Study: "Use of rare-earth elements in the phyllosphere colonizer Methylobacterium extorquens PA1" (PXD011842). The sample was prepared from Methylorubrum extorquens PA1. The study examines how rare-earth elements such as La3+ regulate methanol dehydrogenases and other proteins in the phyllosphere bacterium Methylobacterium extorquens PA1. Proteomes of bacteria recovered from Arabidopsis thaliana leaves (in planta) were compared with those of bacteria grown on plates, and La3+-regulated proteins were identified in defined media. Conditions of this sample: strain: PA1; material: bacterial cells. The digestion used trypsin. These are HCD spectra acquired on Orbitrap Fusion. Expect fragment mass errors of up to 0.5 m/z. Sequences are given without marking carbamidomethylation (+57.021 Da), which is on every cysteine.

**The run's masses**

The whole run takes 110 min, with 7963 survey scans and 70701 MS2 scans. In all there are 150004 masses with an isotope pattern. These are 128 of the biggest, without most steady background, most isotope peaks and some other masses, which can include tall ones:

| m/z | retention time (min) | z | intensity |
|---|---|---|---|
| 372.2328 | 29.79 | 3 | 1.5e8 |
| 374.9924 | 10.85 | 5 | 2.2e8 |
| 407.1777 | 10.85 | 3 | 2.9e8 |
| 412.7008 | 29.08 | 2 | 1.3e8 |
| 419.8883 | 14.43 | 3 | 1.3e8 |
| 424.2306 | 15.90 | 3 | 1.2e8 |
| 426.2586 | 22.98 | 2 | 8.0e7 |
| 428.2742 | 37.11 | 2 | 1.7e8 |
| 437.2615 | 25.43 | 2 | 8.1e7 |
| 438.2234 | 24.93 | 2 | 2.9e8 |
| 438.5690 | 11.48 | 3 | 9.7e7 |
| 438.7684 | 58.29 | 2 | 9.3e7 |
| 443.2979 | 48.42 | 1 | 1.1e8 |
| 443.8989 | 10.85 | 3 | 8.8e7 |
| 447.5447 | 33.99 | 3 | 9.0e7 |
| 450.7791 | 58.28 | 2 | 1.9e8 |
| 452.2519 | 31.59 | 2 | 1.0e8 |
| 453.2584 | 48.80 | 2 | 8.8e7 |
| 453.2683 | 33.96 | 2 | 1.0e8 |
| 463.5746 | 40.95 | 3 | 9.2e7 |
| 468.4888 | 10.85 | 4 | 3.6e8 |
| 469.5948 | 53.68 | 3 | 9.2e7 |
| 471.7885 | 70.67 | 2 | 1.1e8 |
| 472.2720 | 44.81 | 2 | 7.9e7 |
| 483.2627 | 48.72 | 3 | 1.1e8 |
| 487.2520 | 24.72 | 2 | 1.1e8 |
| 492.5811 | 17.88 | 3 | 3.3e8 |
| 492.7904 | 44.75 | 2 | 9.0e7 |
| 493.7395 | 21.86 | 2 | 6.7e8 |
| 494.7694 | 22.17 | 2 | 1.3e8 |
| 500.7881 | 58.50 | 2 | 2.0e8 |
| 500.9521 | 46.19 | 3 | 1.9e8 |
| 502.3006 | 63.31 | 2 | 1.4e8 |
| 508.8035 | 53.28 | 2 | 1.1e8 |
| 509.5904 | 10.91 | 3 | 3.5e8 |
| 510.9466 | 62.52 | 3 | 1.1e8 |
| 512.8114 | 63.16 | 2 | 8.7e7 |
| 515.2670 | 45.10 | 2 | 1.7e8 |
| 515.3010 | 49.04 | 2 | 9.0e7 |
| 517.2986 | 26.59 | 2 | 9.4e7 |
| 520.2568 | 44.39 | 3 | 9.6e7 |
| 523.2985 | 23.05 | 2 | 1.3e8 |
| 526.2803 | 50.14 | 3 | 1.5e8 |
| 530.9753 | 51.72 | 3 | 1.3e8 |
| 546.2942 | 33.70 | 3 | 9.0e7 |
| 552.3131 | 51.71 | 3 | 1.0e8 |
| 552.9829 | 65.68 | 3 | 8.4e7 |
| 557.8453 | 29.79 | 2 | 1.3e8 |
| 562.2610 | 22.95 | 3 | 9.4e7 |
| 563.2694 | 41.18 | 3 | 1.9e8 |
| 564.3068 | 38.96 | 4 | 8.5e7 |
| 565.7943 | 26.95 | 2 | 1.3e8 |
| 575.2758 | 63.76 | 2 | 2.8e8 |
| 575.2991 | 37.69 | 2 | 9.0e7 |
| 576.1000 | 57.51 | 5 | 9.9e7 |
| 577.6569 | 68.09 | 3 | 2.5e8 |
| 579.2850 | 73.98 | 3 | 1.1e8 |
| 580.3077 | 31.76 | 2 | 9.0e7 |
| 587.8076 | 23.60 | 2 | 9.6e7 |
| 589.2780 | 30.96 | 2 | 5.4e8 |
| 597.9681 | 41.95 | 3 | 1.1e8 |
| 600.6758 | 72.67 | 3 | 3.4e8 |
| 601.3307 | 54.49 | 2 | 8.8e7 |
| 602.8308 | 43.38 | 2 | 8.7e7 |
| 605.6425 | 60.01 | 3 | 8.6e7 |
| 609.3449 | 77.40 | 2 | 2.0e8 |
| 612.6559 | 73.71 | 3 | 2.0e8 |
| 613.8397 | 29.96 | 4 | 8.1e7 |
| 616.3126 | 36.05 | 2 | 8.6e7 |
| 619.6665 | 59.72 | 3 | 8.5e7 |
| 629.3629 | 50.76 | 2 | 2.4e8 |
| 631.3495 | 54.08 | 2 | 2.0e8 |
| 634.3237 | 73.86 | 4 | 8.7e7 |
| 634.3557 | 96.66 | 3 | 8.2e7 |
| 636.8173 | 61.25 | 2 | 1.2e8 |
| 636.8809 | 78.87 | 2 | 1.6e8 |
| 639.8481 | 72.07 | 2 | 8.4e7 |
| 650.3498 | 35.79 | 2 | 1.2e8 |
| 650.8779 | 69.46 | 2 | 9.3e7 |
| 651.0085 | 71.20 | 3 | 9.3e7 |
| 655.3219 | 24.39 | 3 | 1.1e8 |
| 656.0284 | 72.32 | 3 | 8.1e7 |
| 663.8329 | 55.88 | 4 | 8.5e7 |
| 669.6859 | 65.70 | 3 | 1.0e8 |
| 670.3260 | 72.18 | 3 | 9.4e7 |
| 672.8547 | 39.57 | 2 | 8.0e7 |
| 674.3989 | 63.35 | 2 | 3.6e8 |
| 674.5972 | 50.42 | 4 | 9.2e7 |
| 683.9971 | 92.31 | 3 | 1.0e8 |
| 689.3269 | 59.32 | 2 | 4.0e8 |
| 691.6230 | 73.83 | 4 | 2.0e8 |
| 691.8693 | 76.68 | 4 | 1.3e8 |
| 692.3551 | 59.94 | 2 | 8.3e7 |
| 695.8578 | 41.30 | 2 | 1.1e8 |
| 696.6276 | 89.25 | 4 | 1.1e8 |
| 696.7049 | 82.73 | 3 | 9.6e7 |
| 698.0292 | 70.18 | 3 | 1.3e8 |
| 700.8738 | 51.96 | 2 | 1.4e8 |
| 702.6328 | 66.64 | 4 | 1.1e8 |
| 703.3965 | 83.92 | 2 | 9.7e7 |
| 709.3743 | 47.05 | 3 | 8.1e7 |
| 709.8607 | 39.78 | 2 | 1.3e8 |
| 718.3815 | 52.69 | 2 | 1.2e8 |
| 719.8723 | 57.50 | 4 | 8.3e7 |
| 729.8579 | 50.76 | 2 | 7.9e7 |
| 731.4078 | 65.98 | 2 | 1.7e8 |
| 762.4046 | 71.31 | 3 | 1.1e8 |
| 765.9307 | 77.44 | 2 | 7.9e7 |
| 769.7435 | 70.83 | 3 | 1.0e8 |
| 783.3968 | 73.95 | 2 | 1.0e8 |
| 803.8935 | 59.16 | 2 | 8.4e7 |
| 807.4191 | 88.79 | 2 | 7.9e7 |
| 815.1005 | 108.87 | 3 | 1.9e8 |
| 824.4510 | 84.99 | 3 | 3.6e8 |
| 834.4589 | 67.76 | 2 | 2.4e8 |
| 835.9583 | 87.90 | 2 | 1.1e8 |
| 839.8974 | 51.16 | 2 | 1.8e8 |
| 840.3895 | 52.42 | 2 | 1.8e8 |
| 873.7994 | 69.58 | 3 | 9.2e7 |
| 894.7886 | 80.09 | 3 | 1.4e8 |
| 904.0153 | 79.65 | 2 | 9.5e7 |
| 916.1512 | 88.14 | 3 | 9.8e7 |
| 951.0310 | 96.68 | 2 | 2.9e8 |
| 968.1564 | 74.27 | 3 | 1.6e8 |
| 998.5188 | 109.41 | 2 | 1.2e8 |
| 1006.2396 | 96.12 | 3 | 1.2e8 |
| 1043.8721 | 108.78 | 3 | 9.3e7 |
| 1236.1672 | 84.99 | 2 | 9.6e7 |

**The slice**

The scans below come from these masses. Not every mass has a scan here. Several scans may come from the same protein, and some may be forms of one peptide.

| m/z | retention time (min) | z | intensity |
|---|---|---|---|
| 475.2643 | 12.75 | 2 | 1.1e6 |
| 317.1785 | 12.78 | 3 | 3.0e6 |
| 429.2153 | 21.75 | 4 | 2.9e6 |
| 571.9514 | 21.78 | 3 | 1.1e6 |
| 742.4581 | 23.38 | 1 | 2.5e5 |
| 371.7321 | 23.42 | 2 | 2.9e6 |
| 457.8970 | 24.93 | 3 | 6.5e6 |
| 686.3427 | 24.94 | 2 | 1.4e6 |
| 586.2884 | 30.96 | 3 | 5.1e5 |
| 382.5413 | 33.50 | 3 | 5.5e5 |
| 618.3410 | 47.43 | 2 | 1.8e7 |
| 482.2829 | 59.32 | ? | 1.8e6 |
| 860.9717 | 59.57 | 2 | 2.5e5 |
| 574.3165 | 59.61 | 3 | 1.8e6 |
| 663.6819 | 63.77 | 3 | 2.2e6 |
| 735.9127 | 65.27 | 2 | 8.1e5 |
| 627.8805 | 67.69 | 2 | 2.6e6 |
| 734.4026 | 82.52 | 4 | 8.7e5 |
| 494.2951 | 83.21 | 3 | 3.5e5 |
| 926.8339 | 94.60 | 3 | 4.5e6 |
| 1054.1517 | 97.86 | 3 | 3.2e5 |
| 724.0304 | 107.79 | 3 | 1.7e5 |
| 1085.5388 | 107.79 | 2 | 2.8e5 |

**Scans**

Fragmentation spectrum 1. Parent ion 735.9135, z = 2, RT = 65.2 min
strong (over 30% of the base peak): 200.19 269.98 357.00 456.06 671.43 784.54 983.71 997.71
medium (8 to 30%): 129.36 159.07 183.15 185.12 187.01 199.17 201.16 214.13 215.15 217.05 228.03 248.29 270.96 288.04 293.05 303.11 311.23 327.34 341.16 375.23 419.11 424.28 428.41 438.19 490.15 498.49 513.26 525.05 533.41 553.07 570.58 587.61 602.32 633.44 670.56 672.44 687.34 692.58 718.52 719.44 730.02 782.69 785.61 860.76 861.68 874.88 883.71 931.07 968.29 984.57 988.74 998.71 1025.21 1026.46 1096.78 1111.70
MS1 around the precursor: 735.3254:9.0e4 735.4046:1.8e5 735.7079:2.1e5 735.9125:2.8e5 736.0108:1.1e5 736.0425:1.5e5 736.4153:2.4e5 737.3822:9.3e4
Ion assignments: 671.43 = y7 | 357.00 = b4-H2O | 997.71 = y10 | 784.54 = y8 | 456.06 = b5-H2O | 269.98 = b3-H2O | 199.17 = b2-H2O | 998.71 = y10 13C | 883.71 = y9 | 217.05 = b2 | 1096.78 = y11 | 672.44 = y7 13C | 785.61 = y8 13C | 375.23 = b4 | 288.04 = b3 | 248.29 = y2 | 687.34 = b7
Shortlist:
#1 DTASVNVLPAAAITK (firm)

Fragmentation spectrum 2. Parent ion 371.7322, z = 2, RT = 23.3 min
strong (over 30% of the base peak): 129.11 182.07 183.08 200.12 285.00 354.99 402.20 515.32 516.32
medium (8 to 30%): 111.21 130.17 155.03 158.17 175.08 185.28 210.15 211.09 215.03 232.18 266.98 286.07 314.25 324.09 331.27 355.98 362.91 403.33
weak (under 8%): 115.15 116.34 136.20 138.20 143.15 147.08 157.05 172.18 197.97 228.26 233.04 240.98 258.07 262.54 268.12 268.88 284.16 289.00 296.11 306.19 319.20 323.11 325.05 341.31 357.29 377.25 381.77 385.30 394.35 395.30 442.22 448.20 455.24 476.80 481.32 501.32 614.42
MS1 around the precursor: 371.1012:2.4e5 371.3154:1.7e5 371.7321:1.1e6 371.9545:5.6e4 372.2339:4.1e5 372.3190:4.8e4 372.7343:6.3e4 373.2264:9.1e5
Ion assignments: 402.20 = y4 | 515.32 = y5 | 200.12 = a2 | 516.32 = y5 13C | 362.91 = parent-H2O++ | 331.27 = y3 | 232.18 = y2 | 210.15 = b2-H2O | 403.33 = y4 13C | 324.09 = b3-NH3 | 215.03 = y2-NH3 | 175.08 = y1 | 314.25 = y3-NH3 | 158.17 = y1-NH3 | 614.42 = y6 | 228.26 = b2 | 341.31 = b3 | 323.11 = b3-H2O
Shortlist:
#1 QVIAVGR (firm)

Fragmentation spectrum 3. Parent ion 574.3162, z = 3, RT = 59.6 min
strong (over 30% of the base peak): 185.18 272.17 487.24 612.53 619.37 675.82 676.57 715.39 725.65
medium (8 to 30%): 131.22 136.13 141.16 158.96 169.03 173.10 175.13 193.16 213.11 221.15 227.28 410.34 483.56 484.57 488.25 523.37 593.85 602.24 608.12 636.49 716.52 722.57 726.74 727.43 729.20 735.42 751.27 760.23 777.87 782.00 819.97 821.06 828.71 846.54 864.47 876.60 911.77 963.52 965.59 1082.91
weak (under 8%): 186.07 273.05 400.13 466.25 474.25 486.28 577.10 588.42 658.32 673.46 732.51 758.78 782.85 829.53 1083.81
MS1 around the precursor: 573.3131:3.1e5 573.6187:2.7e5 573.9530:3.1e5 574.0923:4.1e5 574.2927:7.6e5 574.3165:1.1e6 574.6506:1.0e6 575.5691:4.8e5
Ion assignments: 487.24 = y5 | 675.82 = y13++ | 725.65 = y14++ | 272.17 = b3 | 619.37 = y12++ | 715.39 = y7 | 158.96 = b2 | 782.00 = y15++ | 602.24 = y6 | 488.25 = y5 13C | 716.52 = y7 13C | 965.59 = y9 | 483.56 = y9++ | 141.16 = b2-H2O | 175.13 = y1 | 474.25 = y9-H2O++ | 466.25 = b5-H2O
Shortlist:
#1 SALVLSNAHLLDPASGR (firm)

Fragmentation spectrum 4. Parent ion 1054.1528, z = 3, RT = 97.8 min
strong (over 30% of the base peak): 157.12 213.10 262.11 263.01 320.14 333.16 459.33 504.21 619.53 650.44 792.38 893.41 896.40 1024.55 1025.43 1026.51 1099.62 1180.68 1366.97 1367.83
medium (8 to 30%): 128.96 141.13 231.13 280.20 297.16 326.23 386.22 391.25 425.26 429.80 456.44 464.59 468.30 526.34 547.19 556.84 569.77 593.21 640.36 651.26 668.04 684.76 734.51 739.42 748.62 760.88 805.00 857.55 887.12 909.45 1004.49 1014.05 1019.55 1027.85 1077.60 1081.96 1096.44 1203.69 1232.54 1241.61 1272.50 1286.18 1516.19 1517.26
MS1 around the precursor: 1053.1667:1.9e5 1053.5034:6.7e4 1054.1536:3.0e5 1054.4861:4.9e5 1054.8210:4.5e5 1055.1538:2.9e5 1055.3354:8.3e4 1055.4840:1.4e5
Ion assignments: 1024.55 = y9 | 896.40 = y17++ | 893.41 = y8 | 320.14 = b3 | 1025.43 = y9 13C | 1180.68 = y11 | 504.21 = b5 | 650.44 = y6 | 157.12 = y1-H2O | 262.11 = y2 | 333.16 = y3 | 1272.50 = y23++ | 734.51 = b13++ | 391.25 = b4 | 593.21 = y5 | 1019.55 = b19++ | 1241.61 = b11 | 556.84 = b10++ | 297.16 = y5++ | 748.62 = b7
Shortlist:
#1 DFGALLMQHVEEPDLVGEGVMNEGEMASR (firm)

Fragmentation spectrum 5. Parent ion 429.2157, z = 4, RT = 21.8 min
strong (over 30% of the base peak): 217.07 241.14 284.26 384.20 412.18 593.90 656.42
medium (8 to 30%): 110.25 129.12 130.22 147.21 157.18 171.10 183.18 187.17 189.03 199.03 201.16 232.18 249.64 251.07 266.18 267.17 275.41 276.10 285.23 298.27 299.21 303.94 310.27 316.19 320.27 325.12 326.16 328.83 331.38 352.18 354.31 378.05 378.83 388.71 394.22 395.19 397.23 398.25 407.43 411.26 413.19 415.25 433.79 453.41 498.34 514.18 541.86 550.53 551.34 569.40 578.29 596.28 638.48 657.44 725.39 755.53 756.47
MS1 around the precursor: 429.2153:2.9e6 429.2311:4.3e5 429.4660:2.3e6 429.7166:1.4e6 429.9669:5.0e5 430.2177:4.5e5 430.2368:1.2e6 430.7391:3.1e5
Ion assignments: 412.18 = b4-H2O | 656.42 = y6 | 284.26 = y2 | 657.44 = y6 13C | 569.40 = y5 | 129.12 = y1-H2O | 498.34 = y4 | 147.21 = y1 | 755.53 = y7 | 397.23 = y3 | 413.19 = b4-H2O 13C | 725.39 = b7-H2O | 756.47 = y7 13C | 187.17 = b2 | 110.25 = H immonium
Shortlist:
#1 EGRSPSESEVSATLHK (firm)

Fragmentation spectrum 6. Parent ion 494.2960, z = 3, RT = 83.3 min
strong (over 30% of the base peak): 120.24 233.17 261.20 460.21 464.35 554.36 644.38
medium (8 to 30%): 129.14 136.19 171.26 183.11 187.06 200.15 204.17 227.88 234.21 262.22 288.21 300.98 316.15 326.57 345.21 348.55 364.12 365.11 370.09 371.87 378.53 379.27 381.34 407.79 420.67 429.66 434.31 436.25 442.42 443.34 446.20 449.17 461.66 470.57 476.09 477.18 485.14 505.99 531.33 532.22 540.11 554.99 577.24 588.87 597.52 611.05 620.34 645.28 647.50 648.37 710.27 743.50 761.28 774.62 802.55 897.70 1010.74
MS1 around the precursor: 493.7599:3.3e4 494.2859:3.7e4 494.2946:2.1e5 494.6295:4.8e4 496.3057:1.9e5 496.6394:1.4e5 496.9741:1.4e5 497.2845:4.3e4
Ion assignments: no ion series assigned
Shortlist: unassigned

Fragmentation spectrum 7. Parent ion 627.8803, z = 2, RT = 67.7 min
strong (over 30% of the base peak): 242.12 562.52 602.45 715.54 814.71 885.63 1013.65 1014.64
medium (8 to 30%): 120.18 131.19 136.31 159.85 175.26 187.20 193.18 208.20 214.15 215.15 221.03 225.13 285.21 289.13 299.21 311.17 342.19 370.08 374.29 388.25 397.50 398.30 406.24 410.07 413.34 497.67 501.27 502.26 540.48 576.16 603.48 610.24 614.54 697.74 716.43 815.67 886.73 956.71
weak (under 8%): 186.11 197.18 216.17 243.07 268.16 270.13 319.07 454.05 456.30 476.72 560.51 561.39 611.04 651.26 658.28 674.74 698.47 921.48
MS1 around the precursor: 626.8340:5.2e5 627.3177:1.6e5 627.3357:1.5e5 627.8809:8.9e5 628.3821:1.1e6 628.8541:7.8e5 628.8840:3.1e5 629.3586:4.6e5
Ion assignments: 1013.65 = y11 | 715.54 = y7 | 814.71 = y8 | 242.12 = b2 | 602.45 = y6 | 1014.64 = y11 13C | 562.52 = y12-H2O++ | 885.63 = y9 | 299.21 = b3 | 225.13 = b2-NH3 | 289.13 = y3 | 815.67 = y8 13C | 603.48 = y6 13C | 716.43 = y7 13C | 956.71 = y10 | 175.26 = y1 | 413.34 = a5 | 214.15 = a2 or y2-H2O | 342.19 = a4 | 501.27 = y5 | 886.73 = y9 13C | 540.48 = b6 | 388.25 = y4 | 698.47 = y7-NH3
Shortlist:
#1 LQGAAVLTLVGGR (firm)

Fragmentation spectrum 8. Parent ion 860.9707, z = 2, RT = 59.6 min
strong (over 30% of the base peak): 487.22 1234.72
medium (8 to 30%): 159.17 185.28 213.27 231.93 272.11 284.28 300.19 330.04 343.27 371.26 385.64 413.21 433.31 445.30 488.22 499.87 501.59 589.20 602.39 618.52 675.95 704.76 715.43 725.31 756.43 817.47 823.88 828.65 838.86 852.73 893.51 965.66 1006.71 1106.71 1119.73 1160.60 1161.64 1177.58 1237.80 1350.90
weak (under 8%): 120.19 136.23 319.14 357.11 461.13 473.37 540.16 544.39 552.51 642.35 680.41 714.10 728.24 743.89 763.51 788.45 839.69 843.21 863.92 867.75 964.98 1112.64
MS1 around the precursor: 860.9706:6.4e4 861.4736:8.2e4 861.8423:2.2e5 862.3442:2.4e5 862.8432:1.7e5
The same neutral mass as scan 3, at another charge and at about the same time. The peaks in common include scan 3's b2, b3, y5, y6, y7, y9 and y13++.
Ion assignments: 487.22 = y5 | 1234.72 = b12 | 965.66 = y9 | 272.11 = b3 | 715.43 = y7 | 675.95 = y13++ | 1350.90 = y13 | 371.26 = b4 | 488.22 = y5 13C | 1237.80 = y12 | 828.65 = y8 | 1006.71 = b10 | 602.39 = y6 | 893.51 = b9 | 343.27 = a4 | 817.47 = y16++ | 159.17 = b2 | 756.43 = b8 | 1119.73 = b11 | 319.14 = y3
Shortlist:
#1 SALVLSNAHLLDPASGR (firm)

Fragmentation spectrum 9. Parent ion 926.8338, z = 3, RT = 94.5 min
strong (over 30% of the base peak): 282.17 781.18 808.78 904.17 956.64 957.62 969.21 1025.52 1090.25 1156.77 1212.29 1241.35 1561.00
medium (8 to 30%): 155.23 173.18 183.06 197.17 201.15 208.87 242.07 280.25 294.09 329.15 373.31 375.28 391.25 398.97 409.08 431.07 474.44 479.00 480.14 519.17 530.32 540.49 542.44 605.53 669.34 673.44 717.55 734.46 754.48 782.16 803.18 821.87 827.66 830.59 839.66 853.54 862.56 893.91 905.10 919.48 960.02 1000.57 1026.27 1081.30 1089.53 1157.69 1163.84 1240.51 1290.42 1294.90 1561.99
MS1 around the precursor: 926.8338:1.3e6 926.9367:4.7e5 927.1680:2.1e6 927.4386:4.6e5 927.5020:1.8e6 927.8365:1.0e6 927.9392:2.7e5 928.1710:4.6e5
Ion assignments: 781.18 = y15++ | 956.64 = y9 | 957.62 = y9 13C | 904.17 = y17++ | 1025.52 = y19++ or b19++ | 1561.00 = y15 | 1156.77 = y11 | 1561.99 = y15 13C | 173.18 = a2 | 1089.53 = y20++ | 1240.51 = y23++ | 479.00 = y9++ | 201.15 = b2 | 830.59 = y16++ | 803.18 = b15-H2O++ | 734.46 = b14-H2O++ | 1157.69 = y11 13C
Shortlist:
#1 VTVGPFEIEFVPVAHSIPESNAVAIR (good)

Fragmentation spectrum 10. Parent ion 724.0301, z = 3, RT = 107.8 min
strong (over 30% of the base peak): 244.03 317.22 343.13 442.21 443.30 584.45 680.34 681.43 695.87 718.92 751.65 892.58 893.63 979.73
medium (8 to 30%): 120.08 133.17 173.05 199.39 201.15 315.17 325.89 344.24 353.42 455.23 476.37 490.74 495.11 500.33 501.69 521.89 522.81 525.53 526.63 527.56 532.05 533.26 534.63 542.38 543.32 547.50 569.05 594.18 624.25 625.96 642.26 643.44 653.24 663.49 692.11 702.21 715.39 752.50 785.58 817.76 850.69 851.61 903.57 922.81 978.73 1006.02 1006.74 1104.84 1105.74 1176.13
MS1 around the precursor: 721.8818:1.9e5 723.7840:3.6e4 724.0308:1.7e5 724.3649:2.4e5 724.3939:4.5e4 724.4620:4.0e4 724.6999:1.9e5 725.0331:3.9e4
Ion assignments: 751.65 = y7 | 680.34 = y6 | 317.22 = y3 | 978.73 = y10 | 752.50 = y7 13C | 903.57 = y9-H2O or b8-H2O | 850.69 = y8 | 525.53 = y11++ | 663.49 = y6-NH3 | 120.08 = F immonium
Shortlist:
#1 EMTEFGLLAEAGAVAFTDGLK (good)

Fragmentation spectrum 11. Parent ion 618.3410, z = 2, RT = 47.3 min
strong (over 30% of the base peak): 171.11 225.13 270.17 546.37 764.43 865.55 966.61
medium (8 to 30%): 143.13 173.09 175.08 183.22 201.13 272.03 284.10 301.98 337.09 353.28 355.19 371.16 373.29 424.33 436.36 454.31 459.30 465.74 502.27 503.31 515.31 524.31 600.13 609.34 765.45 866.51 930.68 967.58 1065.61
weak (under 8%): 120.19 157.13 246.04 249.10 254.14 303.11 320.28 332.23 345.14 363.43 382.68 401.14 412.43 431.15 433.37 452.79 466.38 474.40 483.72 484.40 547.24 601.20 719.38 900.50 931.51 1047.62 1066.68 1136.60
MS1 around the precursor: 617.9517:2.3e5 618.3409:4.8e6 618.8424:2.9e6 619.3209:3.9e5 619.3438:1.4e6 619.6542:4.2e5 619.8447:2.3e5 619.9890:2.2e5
Ion assignments: 171.11 = b2 | 764.43 = y7 | 966.61 = y9 | 865.55 = y8 | 546.37 = y5 | 270.17 = b3 | 967.58 = y9 13C | 143.13 = a2 | 765.45 = y7 13C | 524.31 = y10-H2O++ | 454.31 = b5-H2O | 175.08 = y1 | 866.51 = y8 13C | 371.16 = b4 | 424.33 = y8-H2O++ | 459.30 = y4 | 353.28 = b4-H2O | 609.34 = parent-H2O++ | 1065.61 = y10 | 120.19 = F immonium | 547.24 = y5 13C | 345.14 = y3 | 382.68 = y7++ | 483.72 = y9++ | 1066.68 = y10 13C | 157.13 = y1-H2O | 1136.60 = y11 | 246.04 = y2 | 1047.62 = y10-H2O | 433.37 = y8++
Shortlist:
#1 VAVTTFASNVAR (firm)

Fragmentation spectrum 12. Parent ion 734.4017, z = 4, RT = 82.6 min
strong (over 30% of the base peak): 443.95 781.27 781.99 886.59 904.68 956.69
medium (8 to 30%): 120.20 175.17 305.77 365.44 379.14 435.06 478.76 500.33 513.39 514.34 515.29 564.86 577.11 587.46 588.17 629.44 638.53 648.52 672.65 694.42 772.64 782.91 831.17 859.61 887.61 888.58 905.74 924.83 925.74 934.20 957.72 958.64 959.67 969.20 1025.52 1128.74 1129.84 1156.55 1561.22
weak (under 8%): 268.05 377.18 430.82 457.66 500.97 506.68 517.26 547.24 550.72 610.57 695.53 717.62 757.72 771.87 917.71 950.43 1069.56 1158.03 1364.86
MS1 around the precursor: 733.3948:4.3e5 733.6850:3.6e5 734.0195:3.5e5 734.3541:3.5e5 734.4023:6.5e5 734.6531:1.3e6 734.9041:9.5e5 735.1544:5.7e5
Compared with scan 9, this peptide measures about 156.10 Da heavier. Shared peaks include that scan's y9, y9++, y11 and y15++.
Ion assignments: 781.27 = y15++ | 956.69 = y9 | 886.59 = b8 | 443.95 = b8++ | 957.72 = y9 13C | 887.61 = b8 13C | 513.39 = b5 | 478.76 = y9++ | 924.83 = b17-H2O++ | 120.20 = F immonium | 564.86 = b10++ | 1025.52 = y19++ | 500.33 = b9++ | 305.77 = b6++ | 638.53 = b11++ | 859.61 = y8 | 1128.74 = b10 | 175.17 = y1 | 514.34 = b5 13C | 1156.55 = y11 | 610.57 = b6 | 757.72 = b7 | 1364.86 = y13 | 771.87 = y15-H2O++ | 1069.56 = y10
Shortlist:
#1 RVTVGPFEIEFVPVAHSIPESNAVAIR (firm)

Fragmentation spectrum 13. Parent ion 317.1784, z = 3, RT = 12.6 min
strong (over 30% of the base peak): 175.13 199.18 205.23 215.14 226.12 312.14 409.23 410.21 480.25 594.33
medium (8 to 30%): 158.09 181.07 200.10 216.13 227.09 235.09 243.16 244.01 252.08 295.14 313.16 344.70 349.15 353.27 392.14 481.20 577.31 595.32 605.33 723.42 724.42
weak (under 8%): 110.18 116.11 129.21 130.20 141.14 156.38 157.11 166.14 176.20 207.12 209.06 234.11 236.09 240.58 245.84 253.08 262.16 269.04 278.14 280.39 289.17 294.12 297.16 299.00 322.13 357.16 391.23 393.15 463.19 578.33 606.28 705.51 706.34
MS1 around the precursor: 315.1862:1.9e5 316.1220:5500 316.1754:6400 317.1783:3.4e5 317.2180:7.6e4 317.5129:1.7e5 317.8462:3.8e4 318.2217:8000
Ion assignments: 409.23 = y3 | 175.13 = y1 | 199.18 = a2 | 594.33 = y5 | 205.23 = y3++ | 312.14 = y2 | 480.25 = y4 | 410.21 = y3 13C | 723.42 = y6 | 595.32 = y5 13C | 158.09 = y1-NH3 | 392.14 = y3-NH3 | 481.20 = y4 13C | 353.27 = y6-H2O++ | 724.42 = y6 13C | 295.14 = y2-NH3 | 577.31 = y5-NH3 | 294.12 = y2-H2O | 391.23 = y3-H2O | 393.15 = y3-NH3 13C | 706.34 = y6-NH3 | 110.18 = H immonium | 578.33 = y5-NH3 13C
Shortlist:
#1 LIENAPHR (firm)

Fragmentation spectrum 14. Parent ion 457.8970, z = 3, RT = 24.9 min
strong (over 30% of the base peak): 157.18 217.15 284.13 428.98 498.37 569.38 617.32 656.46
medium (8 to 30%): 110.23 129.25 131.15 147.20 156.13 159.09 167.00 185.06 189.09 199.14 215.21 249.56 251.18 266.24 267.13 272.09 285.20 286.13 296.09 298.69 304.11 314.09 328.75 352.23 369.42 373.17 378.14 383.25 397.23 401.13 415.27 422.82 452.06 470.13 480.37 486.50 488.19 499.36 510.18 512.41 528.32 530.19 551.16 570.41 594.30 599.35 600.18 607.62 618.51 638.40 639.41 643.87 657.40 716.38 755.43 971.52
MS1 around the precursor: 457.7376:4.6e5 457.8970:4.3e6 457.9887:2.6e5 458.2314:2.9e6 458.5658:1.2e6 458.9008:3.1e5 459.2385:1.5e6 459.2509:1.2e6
Relative to scan 5, this peptide measures about 342.16 Da lighter. The peaks in common include scan 5's y1, y2, y3, y4, y5, y6 and y7.
Ion assignments: 656.46 = y6 | 569.38 = y5 | 157.18 = a2 | 284.13 = y2 | 498.37 = y4 | 617.32 = b6 | 428.98 = y12+++ or b9-H2O++ | 185.06 = b2 | 266.24 = y2-H2O | 328.75 = y6++ | 397.23 = y3 | 401.13 = b4 | 551.16 = y10++ | 147.20 = y1 | 383.25 = b4-H2O | 486.50 = y9++ | 272.09 = b3 | 657.40 = y6 13C | 971.52 = y9 | 618.51 = b6 13C | 488.19 = b5 | 499.36 = y4 13C | 755.43 = y7 | 570.41 = y5 13C | 594.30 = y11++ | 452.06 = parent-H2O+++ | 110.23 = H immonium | 378.14 = y7++ | 716.38 = b7 | 480.37 = y4-H2O | 470.13 = b5-H2O
Shortlist:
#1 SPSESEVSATLHK (firm)

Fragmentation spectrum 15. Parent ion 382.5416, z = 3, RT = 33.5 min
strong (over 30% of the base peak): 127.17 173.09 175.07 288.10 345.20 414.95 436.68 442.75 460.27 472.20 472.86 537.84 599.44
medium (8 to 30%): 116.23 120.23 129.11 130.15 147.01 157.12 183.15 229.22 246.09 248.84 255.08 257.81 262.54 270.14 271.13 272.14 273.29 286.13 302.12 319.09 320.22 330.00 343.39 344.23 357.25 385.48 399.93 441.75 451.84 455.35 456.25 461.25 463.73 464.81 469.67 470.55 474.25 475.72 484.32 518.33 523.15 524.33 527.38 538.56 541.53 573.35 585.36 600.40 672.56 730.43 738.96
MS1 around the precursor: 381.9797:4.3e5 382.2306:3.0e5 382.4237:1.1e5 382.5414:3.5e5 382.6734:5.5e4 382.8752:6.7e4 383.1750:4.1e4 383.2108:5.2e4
Ion assignments: 175.07 = y1 or a2 | 345.20 = y3 | 537.84 = y9++ | 414.95 = y7++ | 460.27 = y4 | 472.20 = y8++ | 173.09 = y3++ | 474.25 = b4 | 573.35 = y5 or b5 | 157.12 = y1-H2O | 461.25 = y4 13C | 246.09 = y2
Shortlist:
#1 AMDRVIDVAR (firm)

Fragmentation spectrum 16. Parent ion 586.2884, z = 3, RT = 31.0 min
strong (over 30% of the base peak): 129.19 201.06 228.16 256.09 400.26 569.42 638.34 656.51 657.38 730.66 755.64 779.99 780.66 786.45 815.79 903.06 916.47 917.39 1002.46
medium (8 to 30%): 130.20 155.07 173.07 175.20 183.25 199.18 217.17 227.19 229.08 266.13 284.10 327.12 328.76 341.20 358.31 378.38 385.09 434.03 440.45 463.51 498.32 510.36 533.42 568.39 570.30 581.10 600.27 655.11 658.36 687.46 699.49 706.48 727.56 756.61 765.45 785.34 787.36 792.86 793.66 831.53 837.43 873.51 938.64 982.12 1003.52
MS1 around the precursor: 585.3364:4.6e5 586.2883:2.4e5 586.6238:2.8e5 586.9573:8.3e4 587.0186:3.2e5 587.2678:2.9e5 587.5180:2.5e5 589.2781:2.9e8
Relative to scan 5, this peptide measures about 43.01 Da heavier. Recurring here: scan 5's y2, y4, y5, y6 and y7.
Ion assignments: 656.51 = y6 | 129.19 = y1-H2O | 786.45 = b7 | 1002.46 = b9 | 755.64 = y7 | 569.42 = y5 | 284.10 = y2 | 787.36 = b7 13C | 1003.52 = b9 13C | 756.61 = y7 13C | 873.51 = b8 | 199.18 = y3++ | 173.07 = b1 | 378.38 = y7++ | 498.32 = y4 | 328.76 = y6++ | 792.86 = y15++ | 358.31 = a3
Shortlist:
#1 [+43.0058]-EGRSPSESEVSATLHK (good)

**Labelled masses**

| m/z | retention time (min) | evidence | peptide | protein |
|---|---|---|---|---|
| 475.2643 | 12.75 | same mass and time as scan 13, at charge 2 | LIENAPHR | Putative hydrolase, metallo-beta-lactamase superfamily (A0A1P8QJK5) |
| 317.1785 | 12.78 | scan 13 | LIENAPHR | Putative hydrolase, metallo-beta-lactamase superfamily (A0A1P8QJK5) |
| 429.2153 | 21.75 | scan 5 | EGRSPSESEVSATLHK | Putative hydrolase, metallo-beta-lactamase superfamily (A0A1P8QJK5) |
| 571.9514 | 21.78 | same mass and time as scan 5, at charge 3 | EGRSPSESEVSATLHK | Putative hydrolase, metallo-beta-lactamase superfamily (A0A1P8QJK5) |
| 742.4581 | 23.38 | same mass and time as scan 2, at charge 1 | QVIAVGR | Putative hydrolase, metallo-beta-lactamase superfamily (A0A1P8QJK5) |
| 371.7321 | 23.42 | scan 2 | QVIAVGR | Putative hydrolase, metallo-beta-lactamase superfamily (A0A1P8QJK5) |
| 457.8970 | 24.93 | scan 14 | SPSESEVSATLHK | Putative hydrolase, metallo-beta-lactamase superfamily (A0A1P8QJK5) |
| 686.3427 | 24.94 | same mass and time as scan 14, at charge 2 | SPSESEVSATLHK | Putative hydrolase, metallo-beta-lactamase superfamily (A0A1P8QJK5) |
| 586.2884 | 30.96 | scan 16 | [+43.0058]-EGRSPSESEVSATLHK | Putative hydrolase, metallo-beta-lactamase superfamily (A0A1P8QJK5) |
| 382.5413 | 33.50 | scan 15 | AMDRVIDVAR | Putative hydrolase, metallo-beta-lactamase superfamily (A0A1P8QJK5) |
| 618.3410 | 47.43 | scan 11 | VAVTTFASNVAR | Putative hydrolase, metallo-beta-lactamase superfamily (A0A1P8QJK5) |
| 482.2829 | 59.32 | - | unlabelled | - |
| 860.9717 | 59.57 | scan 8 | SALVLSNAHLLDPASGR | pyrC |
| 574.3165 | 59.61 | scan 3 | SALVLSNAHLLDPASGR | pyrC |
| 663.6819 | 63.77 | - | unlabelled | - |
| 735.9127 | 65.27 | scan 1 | DTASVNVLPAAAITK | pyrC |
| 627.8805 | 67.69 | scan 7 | LQGAAVLTLVGGR | pyrC |
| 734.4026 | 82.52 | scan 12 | RVTVGPFEIEFVPVAHSIPESNAVAIR | Putative hydrolase, metallo-beta-lactamase superfamily (A0A1P8QJK5) |
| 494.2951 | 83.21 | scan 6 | unlabelled | - |
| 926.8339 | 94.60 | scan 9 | VTVGPFEIEFVPVAHSIPESNAVAIR | Putative hydrolase, metallo-beta-lactamase superfamily (A0A1P8QJK5) |
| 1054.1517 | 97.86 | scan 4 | DFGALLMQHVEEPDLVGEGVMNEGEMASR | pyrC |
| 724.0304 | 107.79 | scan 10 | EMTEFGLLAEAGAVAFTDGLK | pyrC |
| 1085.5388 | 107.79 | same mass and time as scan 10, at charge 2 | EMTEFGLLAEAGAVAFTDGLK | pyrC |

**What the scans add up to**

- Scans 1, 3, 4, 7, 8 and 10: 5 peptides of Dihydroorotase (pyrC, B7KW99, Methylorubrum extorquens). These scans cover residues 2-18, 118-132, 138-158, 175-203 and 410-422 of its 434 residues.
- Scans 2, 5, 9, 11, 12, 13, 14, 15 and 16: 8 peptides of Putative hydrolase, metallo-beta-lactamase superfamily (KEC54_06100, A0A1P8QJK5, Methylorubrum extorquens). These scans cover residues 131-157, 207-242 and 256-272 of its 557 residues.